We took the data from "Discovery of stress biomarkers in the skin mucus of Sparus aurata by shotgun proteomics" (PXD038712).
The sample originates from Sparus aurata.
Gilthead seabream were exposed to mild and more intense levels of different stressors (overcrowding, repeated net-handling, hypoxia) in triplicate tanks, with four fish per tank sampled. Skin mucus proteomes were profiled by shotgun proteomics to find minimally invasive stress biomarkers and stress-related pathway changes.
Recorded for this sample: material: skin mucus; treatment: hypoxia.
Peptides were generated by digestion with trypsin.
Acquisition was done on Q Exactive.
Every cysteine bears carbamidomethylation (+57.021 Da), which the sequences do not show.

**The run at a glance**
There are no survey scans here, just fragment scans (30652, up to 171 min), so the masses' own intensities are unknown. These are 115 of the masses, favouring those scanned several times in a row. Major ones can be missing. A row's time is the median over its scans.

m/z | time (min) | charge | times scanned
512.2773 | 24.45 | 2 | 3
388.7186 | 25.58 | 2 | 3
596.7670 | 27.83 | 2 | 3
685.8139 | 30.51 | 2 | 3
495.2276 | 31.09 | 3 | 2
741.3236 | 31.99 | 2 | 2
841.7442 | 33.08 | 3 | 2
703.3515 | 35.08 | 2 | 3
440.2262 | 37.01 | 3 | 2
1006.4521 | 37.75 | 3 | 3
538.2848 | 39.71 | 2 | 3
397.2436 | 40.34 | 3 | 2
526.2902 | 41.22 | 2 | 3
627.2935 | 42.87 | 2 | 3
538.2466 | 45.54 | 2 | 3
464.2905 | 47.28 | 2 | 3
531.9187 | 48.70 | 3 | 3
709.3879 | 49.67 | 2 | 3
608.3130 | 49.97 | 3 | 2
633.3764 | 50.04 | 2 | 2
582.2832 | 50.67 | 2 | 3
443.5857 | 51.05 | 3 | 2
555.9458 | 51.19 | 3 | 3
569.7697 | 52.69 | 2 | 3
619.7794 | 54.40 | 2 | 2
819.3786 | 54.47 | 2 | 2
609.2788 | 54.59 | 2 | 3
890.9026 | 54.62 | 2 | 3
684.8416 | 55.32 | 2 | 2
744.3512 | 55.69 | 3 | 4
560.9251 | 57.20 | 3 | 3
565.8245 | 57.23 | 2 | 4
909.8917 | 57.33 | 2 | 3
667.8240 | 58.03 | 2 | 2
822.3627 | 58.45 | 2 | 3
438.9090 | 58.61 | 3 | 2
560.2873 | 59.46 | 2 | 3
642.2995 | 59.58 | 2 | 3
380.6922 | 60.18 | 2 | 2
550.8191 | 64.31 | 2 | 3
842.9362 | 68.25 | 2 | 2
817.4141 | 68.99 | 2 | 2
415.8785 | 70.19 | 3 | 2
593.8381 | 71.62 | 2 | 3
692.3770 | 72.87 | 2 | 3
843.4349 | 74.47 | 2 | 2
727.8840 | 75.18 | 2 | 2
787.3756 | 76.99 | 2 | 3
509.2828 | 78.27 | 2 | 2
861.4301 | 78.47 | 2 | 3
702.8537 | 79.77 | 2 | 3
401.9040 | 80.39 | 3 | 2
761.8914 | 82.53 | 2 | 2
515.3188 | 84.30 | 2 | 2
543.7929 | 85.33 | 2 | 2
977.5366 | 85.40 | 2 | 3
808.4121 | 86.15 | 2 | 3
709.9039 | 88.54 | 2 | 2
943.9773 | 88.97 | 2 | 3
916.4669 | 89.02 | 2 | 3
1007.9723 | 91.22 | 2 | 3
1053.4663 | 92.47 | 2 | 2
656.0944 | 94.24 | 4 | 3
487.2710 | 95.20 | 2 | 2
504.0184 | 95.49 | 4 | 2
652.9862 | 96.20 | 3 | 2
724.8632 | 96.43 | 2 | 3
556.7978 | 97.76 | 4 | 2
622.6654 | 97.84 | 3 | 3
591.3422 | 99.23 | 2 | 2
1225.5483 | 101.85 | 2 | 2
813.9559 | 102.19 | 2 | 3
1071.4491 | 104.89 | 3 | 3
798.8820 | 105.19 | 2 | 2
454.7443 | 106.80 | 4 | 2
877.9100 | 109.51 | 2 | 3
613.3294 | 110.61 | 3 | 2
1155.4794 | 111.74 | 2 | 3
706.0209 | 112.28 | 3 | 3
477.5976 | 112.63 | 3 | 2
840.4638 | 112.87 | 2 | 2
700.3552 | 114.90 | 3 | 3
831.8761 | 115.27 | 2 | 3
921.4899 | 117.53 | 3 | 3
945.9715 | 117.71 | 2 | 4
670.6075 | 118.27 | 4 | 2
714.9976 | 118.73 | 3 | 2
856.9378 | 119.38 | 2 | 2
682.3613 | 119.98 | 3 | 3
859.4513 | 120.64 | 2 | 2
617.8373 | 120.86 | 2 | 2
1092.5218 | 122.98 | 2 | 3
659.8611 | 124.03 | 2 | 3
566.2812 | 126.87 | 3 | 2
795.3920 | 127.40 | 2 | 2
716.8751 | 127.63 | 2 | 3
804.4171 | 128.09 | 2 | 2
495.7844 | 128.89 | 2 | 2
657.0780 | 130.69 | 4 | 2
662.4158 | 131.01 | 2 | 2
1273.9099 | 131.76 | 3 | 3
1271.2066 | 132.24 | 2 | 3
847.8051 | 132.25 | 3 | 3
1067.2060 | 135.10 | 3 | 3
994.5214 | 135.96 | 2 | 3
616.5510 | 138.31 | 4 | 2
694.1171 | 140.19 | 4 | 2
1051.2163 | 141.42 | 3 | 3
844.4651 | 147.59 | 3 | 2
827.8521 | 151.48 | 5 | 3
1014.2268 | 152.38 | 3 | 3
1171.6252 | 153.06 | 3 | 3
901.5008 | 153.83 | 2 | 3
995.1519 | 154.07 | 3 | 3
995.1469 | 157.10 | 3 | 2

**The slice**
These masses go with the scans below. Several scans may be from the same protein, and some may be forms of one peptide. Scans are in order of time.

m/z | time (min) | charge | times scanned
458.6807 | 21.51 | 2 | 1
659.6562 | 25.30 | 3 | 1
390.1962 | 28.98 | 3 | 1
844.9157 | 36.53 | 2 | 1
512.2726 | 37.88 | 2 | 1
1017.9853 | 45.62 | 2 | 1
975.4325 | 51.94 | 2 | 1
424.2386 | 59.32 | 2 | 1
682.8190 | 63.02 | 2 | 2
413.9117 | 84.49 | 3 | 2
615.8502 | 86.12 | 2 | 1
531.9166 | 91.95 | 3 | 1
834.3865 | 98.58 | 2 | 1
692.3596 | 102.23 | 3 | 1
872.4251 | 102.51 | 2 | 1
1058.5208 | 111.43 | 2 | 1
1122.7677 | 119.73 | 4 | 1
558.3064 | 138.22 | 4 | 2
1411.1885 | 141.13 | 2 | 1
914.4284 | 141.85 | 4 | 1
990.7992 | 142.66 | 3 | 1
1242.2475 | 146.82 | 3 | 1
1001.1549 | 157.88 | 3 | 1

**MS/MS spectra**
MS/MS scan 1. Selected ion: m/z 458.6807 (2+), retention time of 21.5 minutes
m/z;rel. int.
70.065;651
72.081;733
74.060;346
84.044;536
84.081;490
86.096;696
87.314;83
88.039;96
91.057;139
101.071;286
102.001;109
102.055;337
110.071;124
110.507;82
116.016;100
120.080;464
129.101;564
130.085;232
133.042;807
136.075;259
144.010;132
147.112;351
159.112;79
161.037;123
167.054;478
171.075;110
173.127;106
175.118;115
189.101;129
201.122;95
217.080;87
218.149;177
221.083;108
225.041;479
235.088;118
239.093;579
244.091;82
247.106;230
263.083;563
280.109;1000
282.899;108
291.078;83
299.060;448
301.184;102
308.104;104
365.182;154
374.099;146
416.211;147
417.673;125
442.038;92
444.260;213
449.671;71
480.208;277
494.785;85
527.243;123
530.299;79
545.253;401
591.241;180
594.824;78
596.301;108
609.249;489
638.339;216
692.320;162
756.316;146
Sequences that fit: {"CFEDM[Oxidation]AK": "99%"}
Peak annotations: y1+ (147.11), y2+ (218.15), y3+ (365.18), y4+ (480.21), y5+ (609.25), y6+ (756.32), b2+ (308.10), y1-H2O+ (129.10), y1-NH3+ (130.09), y2-NH3+ (201.12), y3-CH4SO+ (301.18), y4-CH4SO+ (416.21), y5-CH4SO+ (545.25), y5-H2O+ (591.24), y6-CH4SO+ (692.32), a1+ (133.04), a2+ (280.11), parent-H2O++ (449.67), E-H2O immonium (84.04), K-NH3 immonium (84.08), D immonium (88.04), E immonium (102.06), F immonium (120.08)

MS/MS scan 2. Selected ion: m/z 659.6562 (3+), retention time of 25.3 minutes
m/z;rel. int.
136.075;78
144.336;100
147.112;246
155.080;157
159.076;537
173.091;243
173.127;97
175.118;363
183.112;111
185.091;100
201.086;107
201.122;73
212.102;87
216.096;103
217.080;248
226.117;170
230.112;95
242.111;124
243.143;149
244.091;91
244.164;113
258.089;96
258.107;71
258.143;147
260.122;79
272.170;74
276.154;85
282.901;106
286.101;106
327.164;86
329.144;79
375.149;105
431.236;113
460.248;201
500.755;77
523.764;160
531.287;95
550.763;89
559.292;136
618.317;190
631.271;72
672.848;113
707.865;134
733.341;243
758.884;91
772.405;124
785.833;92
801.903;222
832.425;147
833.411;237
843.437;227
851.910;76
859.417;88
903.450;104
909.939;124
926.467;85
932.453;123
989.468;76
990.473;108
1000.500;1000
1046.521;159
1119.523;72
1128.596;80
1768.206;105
Sequences that fit: {"SATDSTATNKPAVDSAAVDR": "99%"}
Peak annotations: y1+ (175.12), y4+ (460.25), y5+ (531.29), y6+ (618.32), y7+ (733.34), y9+ (903.45), y10+ (1000.50), y10++ (500.76), y11+ (1128.60), y14++ (707.87), y16++ (801.90), y17++ (859.42), y18++ (909.94), b2+ (159.08), b3+ (260.12), b4+ (375.15), b3-H2O+ (242.11), int(AT-H2O) (155.08), int(AT) (173.09), int(SAA-H2O) (212.10), int(TN) (216.10), int(TD) (217.08), int(SAA) (230.11), int(NK) (243.14)

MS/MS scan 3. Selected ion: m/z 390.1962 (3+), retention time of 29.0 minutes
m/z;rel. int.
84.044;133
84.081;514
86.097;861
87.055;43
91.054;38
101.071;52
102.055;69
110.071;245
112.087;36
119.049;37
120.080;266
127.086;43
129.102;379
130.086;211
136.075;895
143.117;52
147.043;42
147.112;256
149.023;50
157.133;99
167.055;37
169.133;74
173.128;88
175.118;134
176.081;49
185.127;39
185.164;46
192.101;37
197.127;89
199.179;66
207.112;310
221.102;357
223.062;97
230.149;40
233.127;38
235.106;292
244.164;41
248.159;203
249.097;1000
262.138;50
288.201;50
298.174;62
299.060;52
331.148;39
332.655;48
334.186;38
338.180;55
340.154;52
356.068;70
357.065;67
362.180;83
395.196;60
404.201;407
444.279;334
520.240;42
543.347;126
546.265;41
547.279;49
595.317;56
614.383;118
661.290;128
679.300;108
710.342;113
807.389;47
Sequences that fit: {"[Gln->pyro-Glu]-QHIPYREDK": "99%"}
Peak annotations: y1+ (147.11), y2+ (262.14), y4+ (547.28), y5+ (710.34), y6+ (807.39), y6++ (404.20), b2+ (249.10), b3+ (362.18), y1-H2O+ (129.10), y1-NH3+ (130.09), y6-H2O++ (395.20), a1+ (84.04), a2+ (221.10), a3+ (334.19), int(PYRE) (546.27), int(PYRED) (661.29), K-NH3 immonium (84.08), L/I immonium (86.10), Q immonium (101.07), E immonium (102.06), H immonium (110.07), R-NH3 immonium (112.09), Y immonium (136.08)

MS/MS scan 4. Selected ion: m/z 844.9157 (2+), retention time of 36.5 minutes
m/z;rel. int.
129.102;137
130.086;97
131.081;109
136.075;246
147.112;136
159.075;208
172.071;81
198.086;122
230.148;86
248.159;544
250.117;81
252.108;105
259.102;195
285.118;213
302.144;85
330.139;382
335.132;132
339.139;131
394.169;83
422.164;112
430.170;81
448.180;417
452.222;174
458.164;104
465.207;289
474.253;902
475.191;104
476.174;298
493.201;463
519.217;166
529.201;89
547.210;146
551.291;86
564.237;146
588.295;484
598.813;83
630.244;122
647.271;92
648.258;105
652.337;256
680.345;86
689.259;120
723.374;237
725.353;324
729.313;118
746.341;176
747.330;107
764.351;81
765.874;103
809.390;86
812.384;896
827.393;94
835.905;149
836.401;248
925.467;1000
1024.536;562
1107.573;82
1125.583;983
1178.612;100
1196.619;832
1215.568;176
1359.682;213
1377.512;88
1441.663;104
Sequences that fit: {"ASGNYATVISHNPETK": "99%"}
Peak annotations: y1+ (147.11), y2+ (248.16), y4+ (474.25), y5+ (588.30), y6+ (725.35), y7+ (812.38), y8+ (925.47), y9+ (1024.54), y10+ (1125.58), y11+ (1196.62), y11++ (598.81), y12+ (1359.68), y12++ (680.35), y14++ (765.87), y15++ (809.39), b2+ (159.08), b4+ (330.14), b5+ (493.20), b6+ (564.24), b8+ (764.35), b12+ (1215.57), b14+ (1441.66), y1-H2O+ (129.10), y1-NH3+ (130.09), y2-H2O+ (230.15), y10-H2O+ (1107.57), y11-H2O+ (1178.61), b3-H2O+ (198.09), b5-H2O+ (475.19), b5-NH3+ (476.17), b6-NH3+ (547.21), b7-H2O+ (647.27), b7-NH3+ (648.26), b8-H2O+ (746.34), b8-NH3+ (747.33), a2+ (131.08), a4+ (302.14), a5+ (465.21), parent-H2O++ (835.91), parent-NH3++ (836.40), int(GN) (172.07), int(HN) (252.11), int(SGN) (259.10), int(GNY) (335.13), int(SHN) (339.14), int(SGNY) (422.16), int(ISHN) (452.22), Y immonium (136.08)

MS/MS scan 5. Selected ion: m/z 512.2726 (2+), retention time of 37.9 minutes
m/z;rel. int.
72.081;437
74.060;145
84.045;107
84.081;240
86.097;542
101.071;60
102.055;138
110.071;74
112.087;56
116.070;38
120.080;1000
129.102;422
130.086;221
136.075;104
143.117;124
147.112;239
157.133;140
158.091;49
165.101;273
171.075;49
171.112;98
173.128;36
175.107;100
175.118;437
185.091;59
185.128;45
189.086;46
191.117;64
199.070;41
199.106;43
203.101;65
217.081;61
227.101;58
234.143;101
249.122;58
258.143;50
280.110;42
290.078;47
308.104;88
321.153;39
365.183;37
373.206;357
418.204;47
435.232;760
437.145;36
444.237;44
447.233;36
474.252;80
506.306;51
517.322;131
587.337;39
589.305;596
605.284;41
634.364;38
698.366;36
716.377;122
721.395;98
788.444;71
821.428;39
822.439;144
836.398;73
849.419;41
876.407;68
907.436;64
Sequences that fit: {"VAFRDPYR": "65%"}
Peak annotations: y1+ (175.12), y3+ (435.23), b2+ (171.11), b5+ (589.31), b7+ (849.42), y1-NH3+ (158.09), y2-NH3+ (321.15), y3-NH3+ (418.20), y6-NH3+ (836.40), y7-NH3+ (907.44), a2+ (143.12), a7+ (821.43), V immonium (72.08), R-NH3 immonium (112.09), F immonium (120.08), Y immonium (136.08)

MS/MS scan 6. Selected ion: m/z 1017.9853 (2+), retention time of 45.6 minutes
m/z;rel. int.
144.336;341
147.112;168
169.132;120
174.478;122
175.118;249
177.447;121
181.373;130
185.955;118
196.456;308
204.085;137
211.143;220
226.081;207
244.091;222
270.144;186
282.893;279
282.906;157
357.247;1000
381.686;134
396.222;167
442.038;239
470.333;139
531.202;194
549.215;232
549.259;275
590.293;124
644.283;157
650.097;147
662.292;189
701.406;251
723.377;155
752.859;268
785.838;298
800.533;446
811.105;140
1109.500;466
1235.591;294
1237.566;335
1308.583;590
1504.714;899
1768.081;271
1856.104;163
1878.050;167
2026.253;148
Sequences that fit: {"SSLNEPVAQSTGTVDSSAER": "90%"}
Peak annotations: y1+ (175.12), y5+ (549.26), y11+ (1109.50), y12+ (1237.57), y13+ (1308.58), y15+ (1504.71), y15++ (752.86), b3-H2O+ (270.14), int(PVAQ) (396.22)

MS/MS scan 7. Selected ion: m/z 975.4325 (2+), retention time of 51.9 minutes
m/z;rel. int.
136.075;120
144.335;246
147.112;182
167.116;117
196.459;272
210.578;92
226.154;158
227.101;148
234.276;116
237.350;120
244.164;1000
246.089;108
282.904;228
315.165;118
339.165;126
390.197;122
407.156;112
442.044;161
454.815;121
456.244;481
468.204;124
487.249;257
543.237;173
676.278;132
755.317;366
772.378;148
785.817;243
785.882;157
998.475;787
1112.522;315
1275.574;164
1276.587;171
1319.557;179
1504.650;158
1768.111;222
Sequences that fit: {"LSNMNDYNPESTQPDPK": "99%"}
Peak annotations: y1+ (147.11), y2+ (244.16), y4+ (456.24), y7+ (772.38), y9+ (998.48), y10+ (1112.52), y11+ (1275.57), y13+ (1504.65), b3+ (315.17), y2-H2O+ (226.15), int(PE) (227.10), int(NM) (246.09), int(PESTQ) (543.24), Y immonium (136.08), y11+ iso1 (1276.59)

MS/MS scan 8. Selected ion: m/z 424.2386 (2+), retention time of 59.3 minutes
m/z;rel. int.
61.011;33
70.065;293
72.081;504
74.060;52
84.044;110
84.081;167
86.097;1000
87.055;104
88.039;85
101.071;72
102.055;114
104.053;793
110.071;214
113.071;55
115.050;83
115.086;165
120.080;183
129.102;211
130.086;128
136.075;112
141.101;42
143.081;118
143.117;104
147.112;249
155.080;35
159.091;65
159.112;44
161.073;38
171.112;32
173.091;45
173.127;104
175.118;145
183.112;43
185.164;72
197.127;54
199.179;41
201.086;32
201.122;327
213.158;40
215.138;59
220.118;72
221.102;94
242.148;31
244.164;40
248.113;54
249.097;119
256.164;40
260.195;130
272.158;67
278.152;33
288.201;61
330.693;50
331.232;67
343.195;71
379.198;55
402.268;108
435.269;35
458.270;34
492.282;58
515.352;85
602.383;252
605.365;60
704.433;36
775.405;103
Sequences that fit: {"GGMSLAALK": "99%"}
Peak annotations: y1+ (147.11), y2+ (260.20), y3+ (331.23), y4+ (402.27), y5+ (515.35), y6+ (602.38), b2+ (115.05), y1-H2O+ (129.10), y1-NH3+ (130.09), a2+ (87.06), int(LAA) (256.16), int(SLA) (272.16), int(SLAA) (343.20), K-NH3 immonium (84.08), L/I immonium (86.10), M immonium (104.05)

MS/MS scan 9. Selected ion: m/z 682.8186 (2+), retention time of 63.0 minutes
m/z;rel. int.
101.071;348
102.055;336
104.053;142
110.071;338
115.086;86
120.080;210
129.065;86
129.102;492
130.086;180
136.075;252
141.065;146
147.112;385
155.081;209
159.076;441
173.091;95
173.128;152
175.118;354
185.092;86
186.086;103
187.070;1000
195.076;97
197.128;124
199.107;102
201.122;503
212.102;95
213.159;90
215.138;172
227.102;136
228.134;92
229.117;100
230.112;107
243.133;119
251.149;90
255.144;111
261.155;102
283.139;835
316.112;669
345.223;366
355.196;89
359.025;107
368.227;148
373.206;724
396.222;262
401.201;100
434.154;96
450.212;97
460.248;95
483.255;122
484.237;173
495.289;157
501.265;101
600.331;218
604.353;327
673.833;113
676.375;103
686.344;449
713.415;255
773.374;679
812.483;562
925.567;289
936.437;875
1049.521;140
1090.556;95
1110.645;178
Sequences that fit: {"GEEIYSPEDGIR": "99%"}
Peak annotations: y1+ (175.12), y3+ (345.22), y4+ (460.25), y6+ (686.34), y7+ (773.37), y8+ (936.44), y9+ (1049.52), b2+ (187.07), b3+ (316.11), a2+ (159.08), E immonium (102.06), Y immonium (136.08)
Looks chimeric with: ASPGQIVIVQPEK (2+, m/z 683.39): y1+ (147.11), y3+ (373.21), y4+ (501.27), y5+ (600.33), y6+ (713.42), y7+ (812.48), y8+ (925.57), y10+ (1110.65)

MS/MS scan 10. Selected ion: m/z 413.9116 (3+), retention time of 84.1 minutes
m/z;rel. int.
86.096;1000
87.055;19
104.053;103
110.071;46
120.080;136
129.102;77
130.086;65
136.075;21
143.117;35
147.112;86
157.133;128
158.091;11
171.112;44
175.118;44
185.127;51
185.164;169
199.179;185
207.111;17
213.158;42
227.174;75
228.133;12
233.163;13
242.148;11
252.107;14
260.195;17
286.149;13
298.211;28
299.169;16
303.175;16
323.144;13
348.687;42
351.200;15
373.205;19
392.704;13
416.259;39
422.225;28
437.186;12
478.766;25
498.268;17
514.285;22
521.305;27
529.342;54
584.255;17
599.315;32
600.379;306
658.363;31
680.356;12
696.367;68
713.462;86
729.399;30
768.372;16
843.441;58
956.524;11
Sequences that fit: {"IVALNAHNFLK": "99%"}
Peak annotations: y1+ (147.11), y2+ (260.20), y4+ (521.31), y5+ (658.36), y6+ (729.40), y7+ (843.44), y7++ (422.23), y8+ (956.52), y8++ (478.77), y9++ (514.29), b2+ (213.16), y1-H2O+ (129.10), y1-NH3+ (130.09), a2+ (185.16), int(VA-CO) (143.12), int(AL-CO) (157.13), int(VA) (171.11), int(AL) (185.13), int(LN) (228.13), int(HN) (252.11), int(ALN) (299.17), int(NAH) (323.14), int(NAHN) (437.19), L/I immonium (86.10), N immonium (87.06), H immonium (110.07), F immonium (120.08)

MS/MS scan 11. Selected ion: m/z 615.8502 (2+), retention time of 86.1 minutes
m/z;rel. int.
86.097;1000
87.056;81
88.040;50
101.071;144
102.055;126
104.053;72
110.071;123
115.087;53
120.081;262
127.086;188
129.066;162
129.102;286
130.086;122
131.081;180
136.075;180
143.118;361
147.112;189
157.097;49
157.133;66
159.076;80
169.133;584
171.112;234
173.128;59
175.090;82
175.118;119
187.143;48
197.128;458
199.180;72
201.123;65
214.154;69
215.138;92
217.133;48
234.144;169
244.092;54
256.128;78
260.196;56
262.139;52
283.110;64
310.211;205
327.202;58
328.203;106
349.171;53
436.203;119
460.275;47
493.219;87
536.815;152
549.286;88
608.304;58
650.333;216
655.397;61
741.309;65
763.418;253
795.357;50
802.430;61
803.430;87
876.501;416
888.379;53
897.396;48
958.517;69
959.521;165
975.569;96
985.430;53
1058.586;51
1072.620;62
Sequences that fit: {"SAPVLLTLSDSK": "99%"}
Peak annotations: y1+ (147.11), y2+ (234.14), y3+ (349.17), y4+ (436.20), y5+ (549.29), y6+ (650.33), y7+ (763.42), y8+ (876.50), y9+ (975.57), y10+ (1072.62), y10++ (536.82), b2+ (159.08), b3+ (256.13), y1-H2O+ (129.10), y1-NH3+ (130.09), a2+ (131.08), int(PVL) (310.21), L/I immonium (86.10), D immonium (88.04)
Looks chimeric with: GIVGVENVAELK (2+, m/z 614.35): b2+ (171.11), y2+ (260.20), b4+ (327.20), y4+ (460.28), y7+ (802.43), y9+ (958.52)

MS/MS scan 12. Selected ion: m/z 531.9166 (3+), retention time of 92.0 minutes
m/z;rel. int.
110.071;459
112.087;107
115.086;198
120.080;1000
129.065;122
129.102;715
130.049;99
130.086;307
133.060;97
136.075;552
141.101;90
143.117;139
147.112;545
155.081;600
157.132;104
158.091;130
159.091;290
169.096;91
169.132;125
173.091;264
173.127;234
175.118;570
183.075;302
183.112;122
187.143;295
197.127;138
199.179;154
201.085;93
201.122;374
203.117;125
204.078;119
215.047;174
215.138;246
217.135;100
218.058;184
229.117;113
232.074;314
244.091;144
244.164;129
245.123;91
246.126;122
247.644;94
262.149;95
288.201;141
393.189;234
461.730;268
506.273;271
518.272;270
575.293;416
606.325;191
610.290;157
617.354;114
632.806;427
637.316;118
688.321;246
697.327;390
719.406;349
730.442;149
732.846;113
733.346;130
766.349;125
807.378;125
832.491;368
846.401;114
Sequences that fit: {"EAEDNIREMLMSR": "99%"}
Peak annotations: y1+ (175.12), y2+ (262.15), y3+ (393.19), y4+ (506.27), y5+ (637.32), y6+ (766.35), y7++ (461.73), y8++ (518.27), y9++ (575.29), y10++ (632.81), y11++ (697.33), y12++ (732.85), b2+ (201.09), y1-NH3+ (158.09), y2-NH3+ (245.12), y11-H2O++ (688.32), b2-H2O+ (183.08), a2+ (173.09), R-NH3 immonium (112.09), y12++ iso1 (733.35)

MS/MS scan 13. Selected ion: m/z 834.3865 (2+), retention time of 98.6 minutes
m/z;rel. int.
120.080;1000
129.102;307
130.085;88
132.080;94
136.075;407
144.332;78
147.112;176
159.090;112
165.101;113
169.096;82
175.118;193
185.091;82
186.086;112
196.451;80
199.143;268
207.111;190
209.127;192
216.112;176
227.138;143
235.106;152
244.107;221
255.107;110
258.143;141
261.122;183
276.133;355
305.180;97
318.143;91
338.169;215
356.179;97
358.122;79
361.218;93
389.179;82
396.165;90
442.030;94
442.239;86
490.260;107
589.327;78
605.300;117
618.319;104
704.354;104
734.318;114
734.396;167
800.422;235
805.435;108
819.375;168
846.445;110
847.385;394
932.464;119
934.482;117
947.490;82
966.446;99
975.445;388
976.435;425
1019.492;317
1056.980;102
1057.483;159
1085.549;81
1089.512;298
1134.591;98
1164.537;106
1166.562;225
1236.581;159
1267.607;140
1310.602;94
Sequences that fit: {"GWSTFLEGGDQSQQK": "99%"}
Peak annotations: y1+ (147.11), y4+ (490.26), y5+ (618.32), y8+ (847.39), y9+ (976.44), y10+ (1089.51), y11+ (1236.58), b2+ (244.11), y1-H2O+ (129.10), y1-NH3+ (130.09), y2-NH3+ (258.14), a2+ (216.11), F immonium (120.08), W immonium (159.09)

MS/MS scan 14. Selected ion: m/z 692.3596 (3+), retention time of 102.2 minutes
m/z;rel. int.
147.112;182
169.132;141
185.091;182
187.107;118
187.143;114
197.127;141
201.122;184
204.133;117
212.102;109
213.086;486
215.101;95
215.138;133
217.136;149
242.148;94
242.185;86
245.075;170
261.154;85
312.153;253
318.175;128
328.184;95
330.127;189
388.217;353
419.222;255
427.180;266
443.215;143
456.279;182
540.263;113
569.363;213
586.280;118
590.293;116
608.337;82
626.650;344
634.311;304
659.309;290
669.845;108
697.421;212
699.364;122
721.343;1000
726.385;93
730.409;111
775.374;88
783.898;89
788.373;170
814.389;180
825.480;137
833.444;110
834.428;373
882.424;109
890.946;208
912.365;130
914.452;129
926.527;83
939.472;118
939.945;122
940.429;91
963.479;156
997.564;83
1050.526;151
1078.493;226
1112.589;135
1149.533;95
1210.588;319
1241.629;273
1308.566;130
Sequences that fit: {"KLDVLQQTADEISSQTGNK": "99%"}
Peak annotations: y1+ (147.11), y2+ (261.15), y3+ (318.18), y4+ (419.22), y6+ (634.31), y7+ (721.34), y8+ (834.43), y10+ (1078.49), y11+ (1149.53), b2+ (242.19), b4+ (456.28), b5+ (569.36), b6+ (697.42), b7+ (825.48), b8+ (926.53), b9+ (997.56), b10+ (1112.59), b11+ (1241.63), int(LDV) (328.18)

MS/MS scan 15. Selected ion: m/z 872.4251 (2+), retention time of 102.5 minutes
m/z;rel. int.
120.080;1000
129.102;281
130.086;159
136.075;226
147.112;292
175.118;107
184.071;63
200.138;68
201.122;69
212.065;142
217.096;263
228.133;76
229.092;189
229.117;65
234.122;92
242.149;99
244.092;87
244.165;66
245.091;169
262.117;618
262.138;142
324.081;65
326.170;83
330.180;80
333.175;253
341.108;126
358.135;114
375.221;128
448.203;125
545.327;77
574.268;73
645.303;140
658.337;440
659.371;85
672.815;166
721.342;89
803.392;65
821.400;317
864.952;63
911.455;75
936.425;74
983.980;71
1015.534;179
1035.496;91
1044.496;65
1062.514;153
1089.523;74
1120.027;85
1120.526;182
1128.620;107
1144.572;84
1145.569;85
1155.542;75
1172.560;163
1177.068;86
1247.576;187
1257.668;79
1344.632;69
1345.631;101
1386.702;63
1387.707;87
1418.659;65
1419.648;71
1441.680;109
Sequences that fit: {"NNEEELDQLNAVIDK": "99%"}
Peak annotations: y1+ (147.11), y2+ (262.14), y3+ (375.22), y5+ (545.33), y6+ (659.37), y9+ (1015.53), y10+ (1128.62), y11+ (1257.67), y12+ (1386.70), b2+ (229.09), b3+ (358.14), y1-H2O+ (129.10), y1-NH3+ (130.09), b2-NH3+ (212.07), b3-NH3+ (341.11), y12+ iso1 (1387.71)
Looks chimeric with: FNLDGTAERPAPPPDVDYPLDGEK (3+, m/z 871.75): b2+ (262.12), y3+ (333.18), y4+ (448.20), y6+ (658.34), y7+ (821.40), y8+ (936.43), y9+ (1035.50), b11+ (1172.56), y11+ (1247.58), y12+ (1344.63), y13+ (1441.68)

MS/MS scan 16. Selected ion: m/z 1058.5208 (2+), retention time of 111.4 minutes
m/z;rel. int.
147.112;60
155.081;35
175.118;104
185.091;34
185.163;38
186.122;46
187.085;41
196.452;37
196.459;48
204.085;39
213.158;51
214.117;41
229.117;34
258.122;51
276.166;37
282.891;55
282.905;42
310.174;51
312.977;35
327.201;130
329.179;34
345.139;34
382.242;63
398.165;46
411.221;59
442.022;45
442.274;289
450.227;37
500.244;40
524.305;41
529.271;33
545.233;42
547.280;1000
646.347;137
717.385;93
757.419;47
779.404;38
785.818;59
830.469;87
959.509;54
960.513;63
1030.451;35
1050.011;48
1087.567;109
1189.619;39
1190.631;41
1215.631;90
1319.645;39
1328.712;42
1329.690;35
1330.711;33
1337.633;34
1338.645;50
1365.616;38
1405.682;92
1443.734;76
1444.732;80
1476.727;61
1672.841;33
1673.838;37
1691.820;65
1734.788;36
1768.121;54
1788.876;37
Sequences that fit: {"AWADTQDLQQELAVPSSTR": "99%"}
Peak annotations: y1+ (175.12), y2+ (276.17), y4+ (450.23), y5+ (547.28), y6+ (646.35), y7+ (717.39), y8+ (830.47), y9+ (959.51), y10+ (1087.57), y11+ (1215.63), y12+ (1328.71), y13+ (1443.73), y15+ (1672.84), b2+ (258.12), b5+ (545.23), y5-H2O+ (529.27), int(PS) (185.09), int(DL) (229.12), int(DTQ) (345.14), y9+ iso1 (960.51), y13+ iso1 (1444.73), y15+ iso1 (1673.84)

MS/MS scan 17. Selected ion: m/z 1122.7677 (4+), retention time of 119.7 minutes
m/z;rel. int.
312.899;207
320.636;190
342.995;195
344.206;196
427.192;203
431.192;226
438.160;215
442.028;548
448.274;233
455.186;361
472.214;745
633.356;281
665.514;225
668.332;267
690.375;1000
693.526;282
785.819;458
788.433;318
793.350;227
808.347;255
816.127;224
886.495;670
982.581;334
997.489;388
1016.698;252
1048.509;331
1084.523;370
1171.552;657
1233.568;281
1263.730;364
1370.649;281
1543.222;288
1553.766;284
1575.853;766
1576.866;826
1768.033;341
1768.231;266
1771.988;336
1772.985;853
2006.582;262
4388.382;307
Sequences that fit: unidentified

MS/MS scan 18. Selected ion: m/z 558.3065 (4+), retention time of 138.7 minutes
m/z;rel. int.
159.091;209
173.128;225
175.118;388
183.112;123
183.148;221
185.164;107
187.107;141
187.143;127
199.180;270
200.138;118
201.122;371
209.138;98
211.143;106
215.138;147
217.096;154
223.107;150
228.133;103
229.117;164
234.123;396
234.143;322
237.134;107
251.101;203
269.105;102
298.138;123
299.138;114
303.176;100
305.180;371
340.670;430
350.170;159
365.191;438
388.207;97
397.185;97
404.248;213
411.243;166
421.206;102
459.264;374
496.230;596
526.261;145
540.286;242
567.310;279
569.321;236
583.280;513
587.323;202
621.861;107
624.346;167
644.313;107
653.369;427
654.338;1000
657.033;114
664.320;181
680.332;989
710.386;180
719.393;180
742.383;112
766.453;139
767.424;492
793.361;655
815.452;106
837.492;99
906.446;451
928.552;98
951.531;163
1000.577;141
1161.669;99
Sequences that fit: {"KLDLFANVVHVNSLPGYSTR": "90%", "NFVDSLHQKPINAIIEHVR": "5%"}
Peak annotations, assuming the first: y1+ (175.12), y4+ (526.26), y5+ (583.28), y6+ (680.33), y6++ (340.67), b9+ (1000.58), b10++ (569.32), b13++ (719.39), y7-H2O++ (388.21), b13-H2O++ (710.39), b14-NH3++ (767.42), b15-H2O++ (815.45)
Looks chimeric with: NLHMPAEIISYVASK (3+, m/z 558.29): b2+ (228.13), y2+ (234.14), y3+ (305.18), b3+ (365.19), y4+ (404.25), b4+ (496.23), y5+ (567.31), y6+ (654.34), b6+ (664.32), b7+ (793.36), b8+ (906.45)

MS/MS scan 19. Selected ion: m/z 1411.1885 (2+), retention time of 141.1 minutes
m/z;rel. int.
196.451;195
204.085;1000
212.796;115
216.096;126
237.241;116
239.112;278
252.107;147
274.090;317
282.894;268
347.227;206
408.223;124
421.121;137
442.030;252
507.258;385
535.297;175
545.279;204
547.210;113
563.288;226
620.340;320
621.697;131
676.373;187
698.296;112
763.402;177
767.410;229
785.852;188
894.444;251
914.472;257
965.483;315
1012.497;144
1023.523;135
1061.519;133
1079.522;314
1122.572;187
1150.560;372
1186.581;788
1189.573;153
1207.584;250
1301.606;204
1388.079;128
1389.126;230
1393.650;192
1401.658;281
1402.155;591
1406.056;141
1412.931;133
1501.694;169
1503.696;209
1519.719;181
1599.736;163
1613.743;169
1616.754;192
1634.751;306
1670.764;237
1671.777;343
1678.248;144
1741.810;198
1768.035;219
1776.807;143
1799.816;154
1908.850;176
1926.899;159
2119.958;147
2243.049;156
Sequences that fit: {"HTGPGILSMANAGPNTN[Deamidated]GSQFFLCTVK selected as M+1": "90%"}
Peak annotations: y3+ (347.23), y4+ (507.26), y5+ (620.34), y6+ (767.41), y7+ (914.47), y10+ (1186.58), y11+ (1301.61), y14+ (1613.74), y15+ (1670.76), y16+ (1741.81), y18+ (1926.90), b2+ (239.11), b6+ (563.29), b7+ (676.37), b8+ (763.40), b9+ (894.44), b10+ (965.48), b11+ (1079.52), b12+ (1150.56), b13+ (1207.58), b16+ (1519.72), b17+ (1634.75), y18-H2O+ (1908.85), b6-H2O+ (545.28), b11-H2O+ (1061.52), b13-H2O+ (1189.57), b16-H2O+ (1501.69), b17-H2O+ (1616.75), a6+ (535.30), a12+ (1122.57), parent-H2O++ (1401.66), parent-NH3++ (1402.16), int(NT) (216.10), int(FFL) (408.22), y15+ iso1 (1671.78)

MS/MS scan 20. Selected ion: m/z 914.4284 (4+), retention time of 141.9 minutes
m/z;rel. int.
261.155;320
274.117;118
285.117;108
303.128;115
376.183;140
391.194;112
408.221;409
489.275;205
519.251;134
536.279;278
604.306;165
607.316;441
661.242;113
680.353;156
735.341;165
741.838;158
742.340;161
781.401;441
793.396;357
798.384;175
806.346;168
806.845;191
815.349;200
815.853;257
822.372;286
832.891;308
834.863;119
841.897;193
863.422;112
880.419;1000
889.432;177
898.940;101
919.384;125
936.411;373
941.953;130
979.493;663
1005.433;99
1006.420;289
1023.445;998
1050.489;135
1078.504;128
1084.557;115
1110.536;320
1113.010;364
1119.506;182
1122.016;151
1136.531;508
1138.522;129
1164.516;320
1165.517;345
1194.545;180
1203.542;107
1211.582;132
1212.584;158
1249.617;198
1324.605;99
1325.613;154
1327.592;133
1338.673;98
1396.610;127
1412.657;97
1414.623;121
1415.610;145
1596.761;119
Sequences that fit: {"LIYNMHGHGDSVTGLSLSSEGSYLLSNSMDNTVR": "90%"}
Peak annotations: y4+ (489.28), y5+ (604.31), y6+ (735.34), y7+ (822.37), y8+ (936.41), y9+ (1023.45), y10+ (1136.53), y11+ (1249.62), b12+ (1324.61), b14++ (741.84), b15++ (798.38), b16++ (841.90), b18++ (941.95), b21++ (1078.50), b22++ (1122.02), b23++ (1203.54), y8-NH3+ (919.38), y9-H2O+ (1005.43), y9-NH3+ (1006.42), y10-NH3+ (1119.51), b16-H2O++ (832.89), b17-H2O++ (889.43), b22-H2O++ (1113.01), b23-H2O++ (1194.55), int(IYN) (391.19), b14++ iso1 (742.34)
Looks chimeric with: IFDKPDFADDYSNTMVSWAQFNK (3+, m/z 913.75): y2+ (261.16), b3+ (376.18), y3+ (408.22), y4+ (536.28), y5+ (607.32), y6+ (793.40), b7+ (863.42), y8+ (979.49), y9+ (1110.54), b10+ (1164.52), y10+ (1211.58), y11+ (1325.61), y12+ (1412.66)

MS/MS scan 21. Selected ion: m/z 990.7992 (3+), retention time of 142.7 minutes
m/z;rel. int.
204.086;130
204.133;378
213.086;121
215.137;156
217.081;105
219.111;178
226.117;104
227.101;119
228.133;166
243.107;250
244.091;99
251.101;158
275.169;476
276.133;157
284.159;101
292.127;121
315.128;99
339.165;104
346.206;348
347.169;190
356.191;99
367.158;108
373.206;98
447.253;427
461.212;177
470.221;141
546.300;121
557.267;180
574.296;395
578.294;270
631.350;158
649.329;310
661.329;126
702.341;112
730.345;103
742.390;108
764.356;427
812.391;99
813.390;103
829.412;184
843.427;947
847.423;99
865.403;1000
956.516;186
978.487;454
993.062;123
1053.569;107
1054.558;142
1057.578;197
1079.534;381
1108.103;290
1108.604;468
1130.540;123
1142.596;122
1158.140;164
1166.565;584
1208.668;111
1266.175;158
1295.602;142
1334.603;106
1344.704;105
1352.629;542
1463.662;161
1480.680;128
Sequences that fit: {"AFQNLSSVFTSSGYQGESTLTDAMTAAGK selected as M+1": "90%"}
Peak annotations: y2+ (204.13), y3+ (275.17), y4+ (346.21), y5+ (447.25), y6+ (578.29), y7+ (649.33), y8+ (764.36), y9+ (865.40), y10+ (978.49), y11+ (1079.53), y12+ (1166.57), y13+ (1295.60), y14+ (1352.63), y15+ (1480.68), b2+ (219.11), b3+ (347.17), b4+ (461.21), b5+ (574.30), b6+ (661.33), b8+ (847.42), y15-NH3+ (1463.66), b5-NH3+ (557.27), b7-H2O+ (730.35), b8-H2O+ (829.41), a5+ (546.30), int(TL) (215.14), int(ES) (217.08), int(NL) (228.13), int(QN) (243.11), int(FQ) (276.13), int(YQ) (292.13), int(QGE) (315.13), int(QNL) (356.19)

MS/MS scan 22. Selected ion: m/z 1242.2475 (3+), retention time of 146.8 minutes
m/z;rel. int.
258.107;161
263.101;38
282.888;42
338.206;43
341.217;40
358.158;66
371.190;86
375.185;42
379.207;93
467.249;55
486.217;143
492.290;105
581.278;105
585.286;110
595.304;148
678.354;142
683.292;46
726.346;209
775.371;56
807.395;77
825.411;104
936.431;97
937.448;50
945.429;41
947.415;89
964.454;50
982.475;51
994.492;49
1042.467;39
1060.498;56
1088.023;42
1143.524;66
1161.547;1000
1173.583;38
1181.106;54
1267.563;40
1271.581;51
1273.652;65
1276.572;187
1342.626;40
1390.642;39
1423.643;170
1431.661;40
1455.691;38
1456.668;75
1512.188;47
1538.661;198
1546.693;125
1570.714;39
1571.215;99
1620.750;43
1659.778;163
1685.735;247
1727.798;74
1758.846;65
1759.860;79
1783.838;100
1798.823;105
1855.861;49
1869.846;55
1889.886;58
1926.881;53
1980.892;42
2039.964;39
Sequences that fit: {"DIEQVTQMGQHPTYVQALFDFDPQEEGELGFR": "99%"}
Peak annotations: y3+ (379.21), y4+ (492.29), y6+ (678.35), y7+ (807.40), y8+ (936.43), y10+ (1161.55), y10++ (581.28), y11+ (1276.57), y12+ (1423.64), y13+ (1538.66), y14+ (1685.74), y15+ (1798.82), y16+ (1869.85), y24++ (1390.64), y27++ (1570.71), b3+ (358.16), b4+ (486.22), b5+ (585.29), b8+ (945.43), b11+ (1267.56), b15+ (1727.80), b16+ (1855.86), b17+ (1926.88), b18+ (2039.96), y10-H2O+ (1143.52), y17-NH3+ (1980.89), int(EQ) (258.11), int(FD) (263.10), int(IEQ) (371.19), y27++ iso1 (1571.22)

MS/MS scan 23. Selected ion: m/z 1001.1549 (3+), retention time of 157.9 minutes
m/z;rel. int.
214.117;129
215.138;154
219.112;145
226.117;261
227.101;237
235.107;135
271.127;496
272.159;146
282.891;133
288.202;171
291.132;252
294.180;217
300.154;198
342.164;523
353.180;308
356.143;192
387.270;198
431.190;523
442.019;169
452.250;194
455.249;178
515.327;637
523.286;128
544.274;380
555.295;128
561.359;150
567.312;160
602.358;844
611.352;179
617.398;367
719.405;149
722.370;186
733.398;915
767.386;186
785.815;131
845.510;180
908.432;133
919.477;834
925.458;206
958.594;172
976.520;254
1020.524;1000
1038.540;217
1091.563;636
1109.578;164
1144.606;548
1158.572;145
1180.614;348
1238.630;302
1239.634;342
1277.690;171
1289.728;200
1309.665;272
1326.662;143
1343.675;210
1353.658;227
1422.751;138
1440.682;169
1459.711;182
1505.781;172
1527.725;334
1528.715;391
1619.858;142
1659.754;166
Sequences that fit: {"LGTPEEIANLAAYMSSDFATWMSGAVIR": "99%"}
Peak annotations: y2+ (288.20), y3+ (387.27), y5+ (515.33), y6+ (602.36), y7+ (733.40), y8+ (919.48), y9+ (1020.52), y10+ (1091.56), y11+ (1238.63), y12+ (1353.66), y13+ (1440.68), y14+ (1527.73), b3+ (272.16), b9+ (925.46), b10+ (1038.54), b11+ (1109.58), b12+ (1180.61), b13+ (1343.68), b7-H2O+ (722.37), b9-NH3+ (908.43), b13-NH3+ (1326.66), int(FA) (219.11), int(PE) (227.10), int(AY) (235.11), int(PEE) (356.14), y11+ iso1 (1239.63)

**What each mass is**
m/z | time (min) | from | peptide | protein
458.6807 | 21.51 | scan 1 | CFEDM[Oxidation]AK | hmgb2b
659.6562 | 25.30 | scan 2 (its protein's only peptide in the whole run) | SATDSTATNKPAVDSAAVDR | USP3 (rests on one peptide)
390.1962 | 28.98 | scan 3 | [Gln->pyro-Glu]-QHIPYREDK | CSNK1A1
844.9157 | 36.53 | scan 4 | ASGNYATVISHNPETK | RPL8
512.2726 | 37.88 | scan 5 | VAFRDPYR (uncertain) | RPL8, if the peptide is right
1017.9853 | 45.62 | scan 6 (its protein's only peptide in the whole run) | SSLNEPVAQSTGTVDSSAER | PSTPIP1 (rests on one peptide)
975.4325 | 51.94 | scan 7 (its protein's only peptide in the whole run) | LSNMNDYNPESTQPDPK | leng9 (rests on one peptide)
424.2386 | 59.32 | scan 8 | GGMSLAALK | H15 domain-containing protein (A0A671TSE9)
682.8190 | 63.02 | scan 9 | GEEIYSPEDGIR | IPO9
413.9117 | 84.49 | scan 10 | IVALNAHNFLK | FBL
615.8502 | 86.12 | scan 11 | SAPVLLTLSDSK | RBBP5
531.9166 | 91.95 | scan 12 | EAEDNIREMLMSR | PFDN1
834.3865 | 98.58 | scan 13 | GWSTFLEGGDQSQQK | TCERG1
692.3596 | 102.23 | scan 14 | KLDVLQQTADEISSQTGNK | DECR1
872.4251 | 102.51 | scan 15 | NNEEELDQLNAVIDK | AKAP9
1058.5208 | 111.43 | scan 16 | AWADTQDLQQELAVPSSTR | CPS1
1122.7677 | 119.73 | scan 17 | no label | -
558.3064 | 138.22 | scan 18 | KLDLFANVVHVNSLPGYSTR | IDH3B
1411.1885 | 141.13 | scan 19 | HTGPGILSMANAGPNTN[Deamidated]GSQFFLCTVK selected as M+1 | Peptidyl-prolyl cis-trans isomerase (A0A671YKH6)
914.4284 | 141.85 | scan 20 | LIYNMHGHGDSVTGLSLSSEGSYLLSNSMDNTVR | SNRNP40
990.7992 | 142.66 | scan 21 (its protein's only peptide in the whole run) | AFQNLSSVFTSSGYQGESTLTDAMTAAGK selected as M+1 | SNX9 (rests on one peptide)
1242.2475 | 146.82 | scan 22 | DIEQVTQMGQHPTYVQALFDFDPQEEGELGFR | GRB2
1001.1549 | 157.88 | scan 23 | LGTPEEIANLAAYMSSDFATWMSGAVIR | DECR1

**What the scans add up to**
- Scans 14 and 23: 2 peptides of 2,4-dienoyl-CoA reductase [(3E)-enoyl-CoA-producing], mitochondrial (DECR1, A0A671UXB6). These scans cover residues 85-103 and 264-291 of its 328 residues.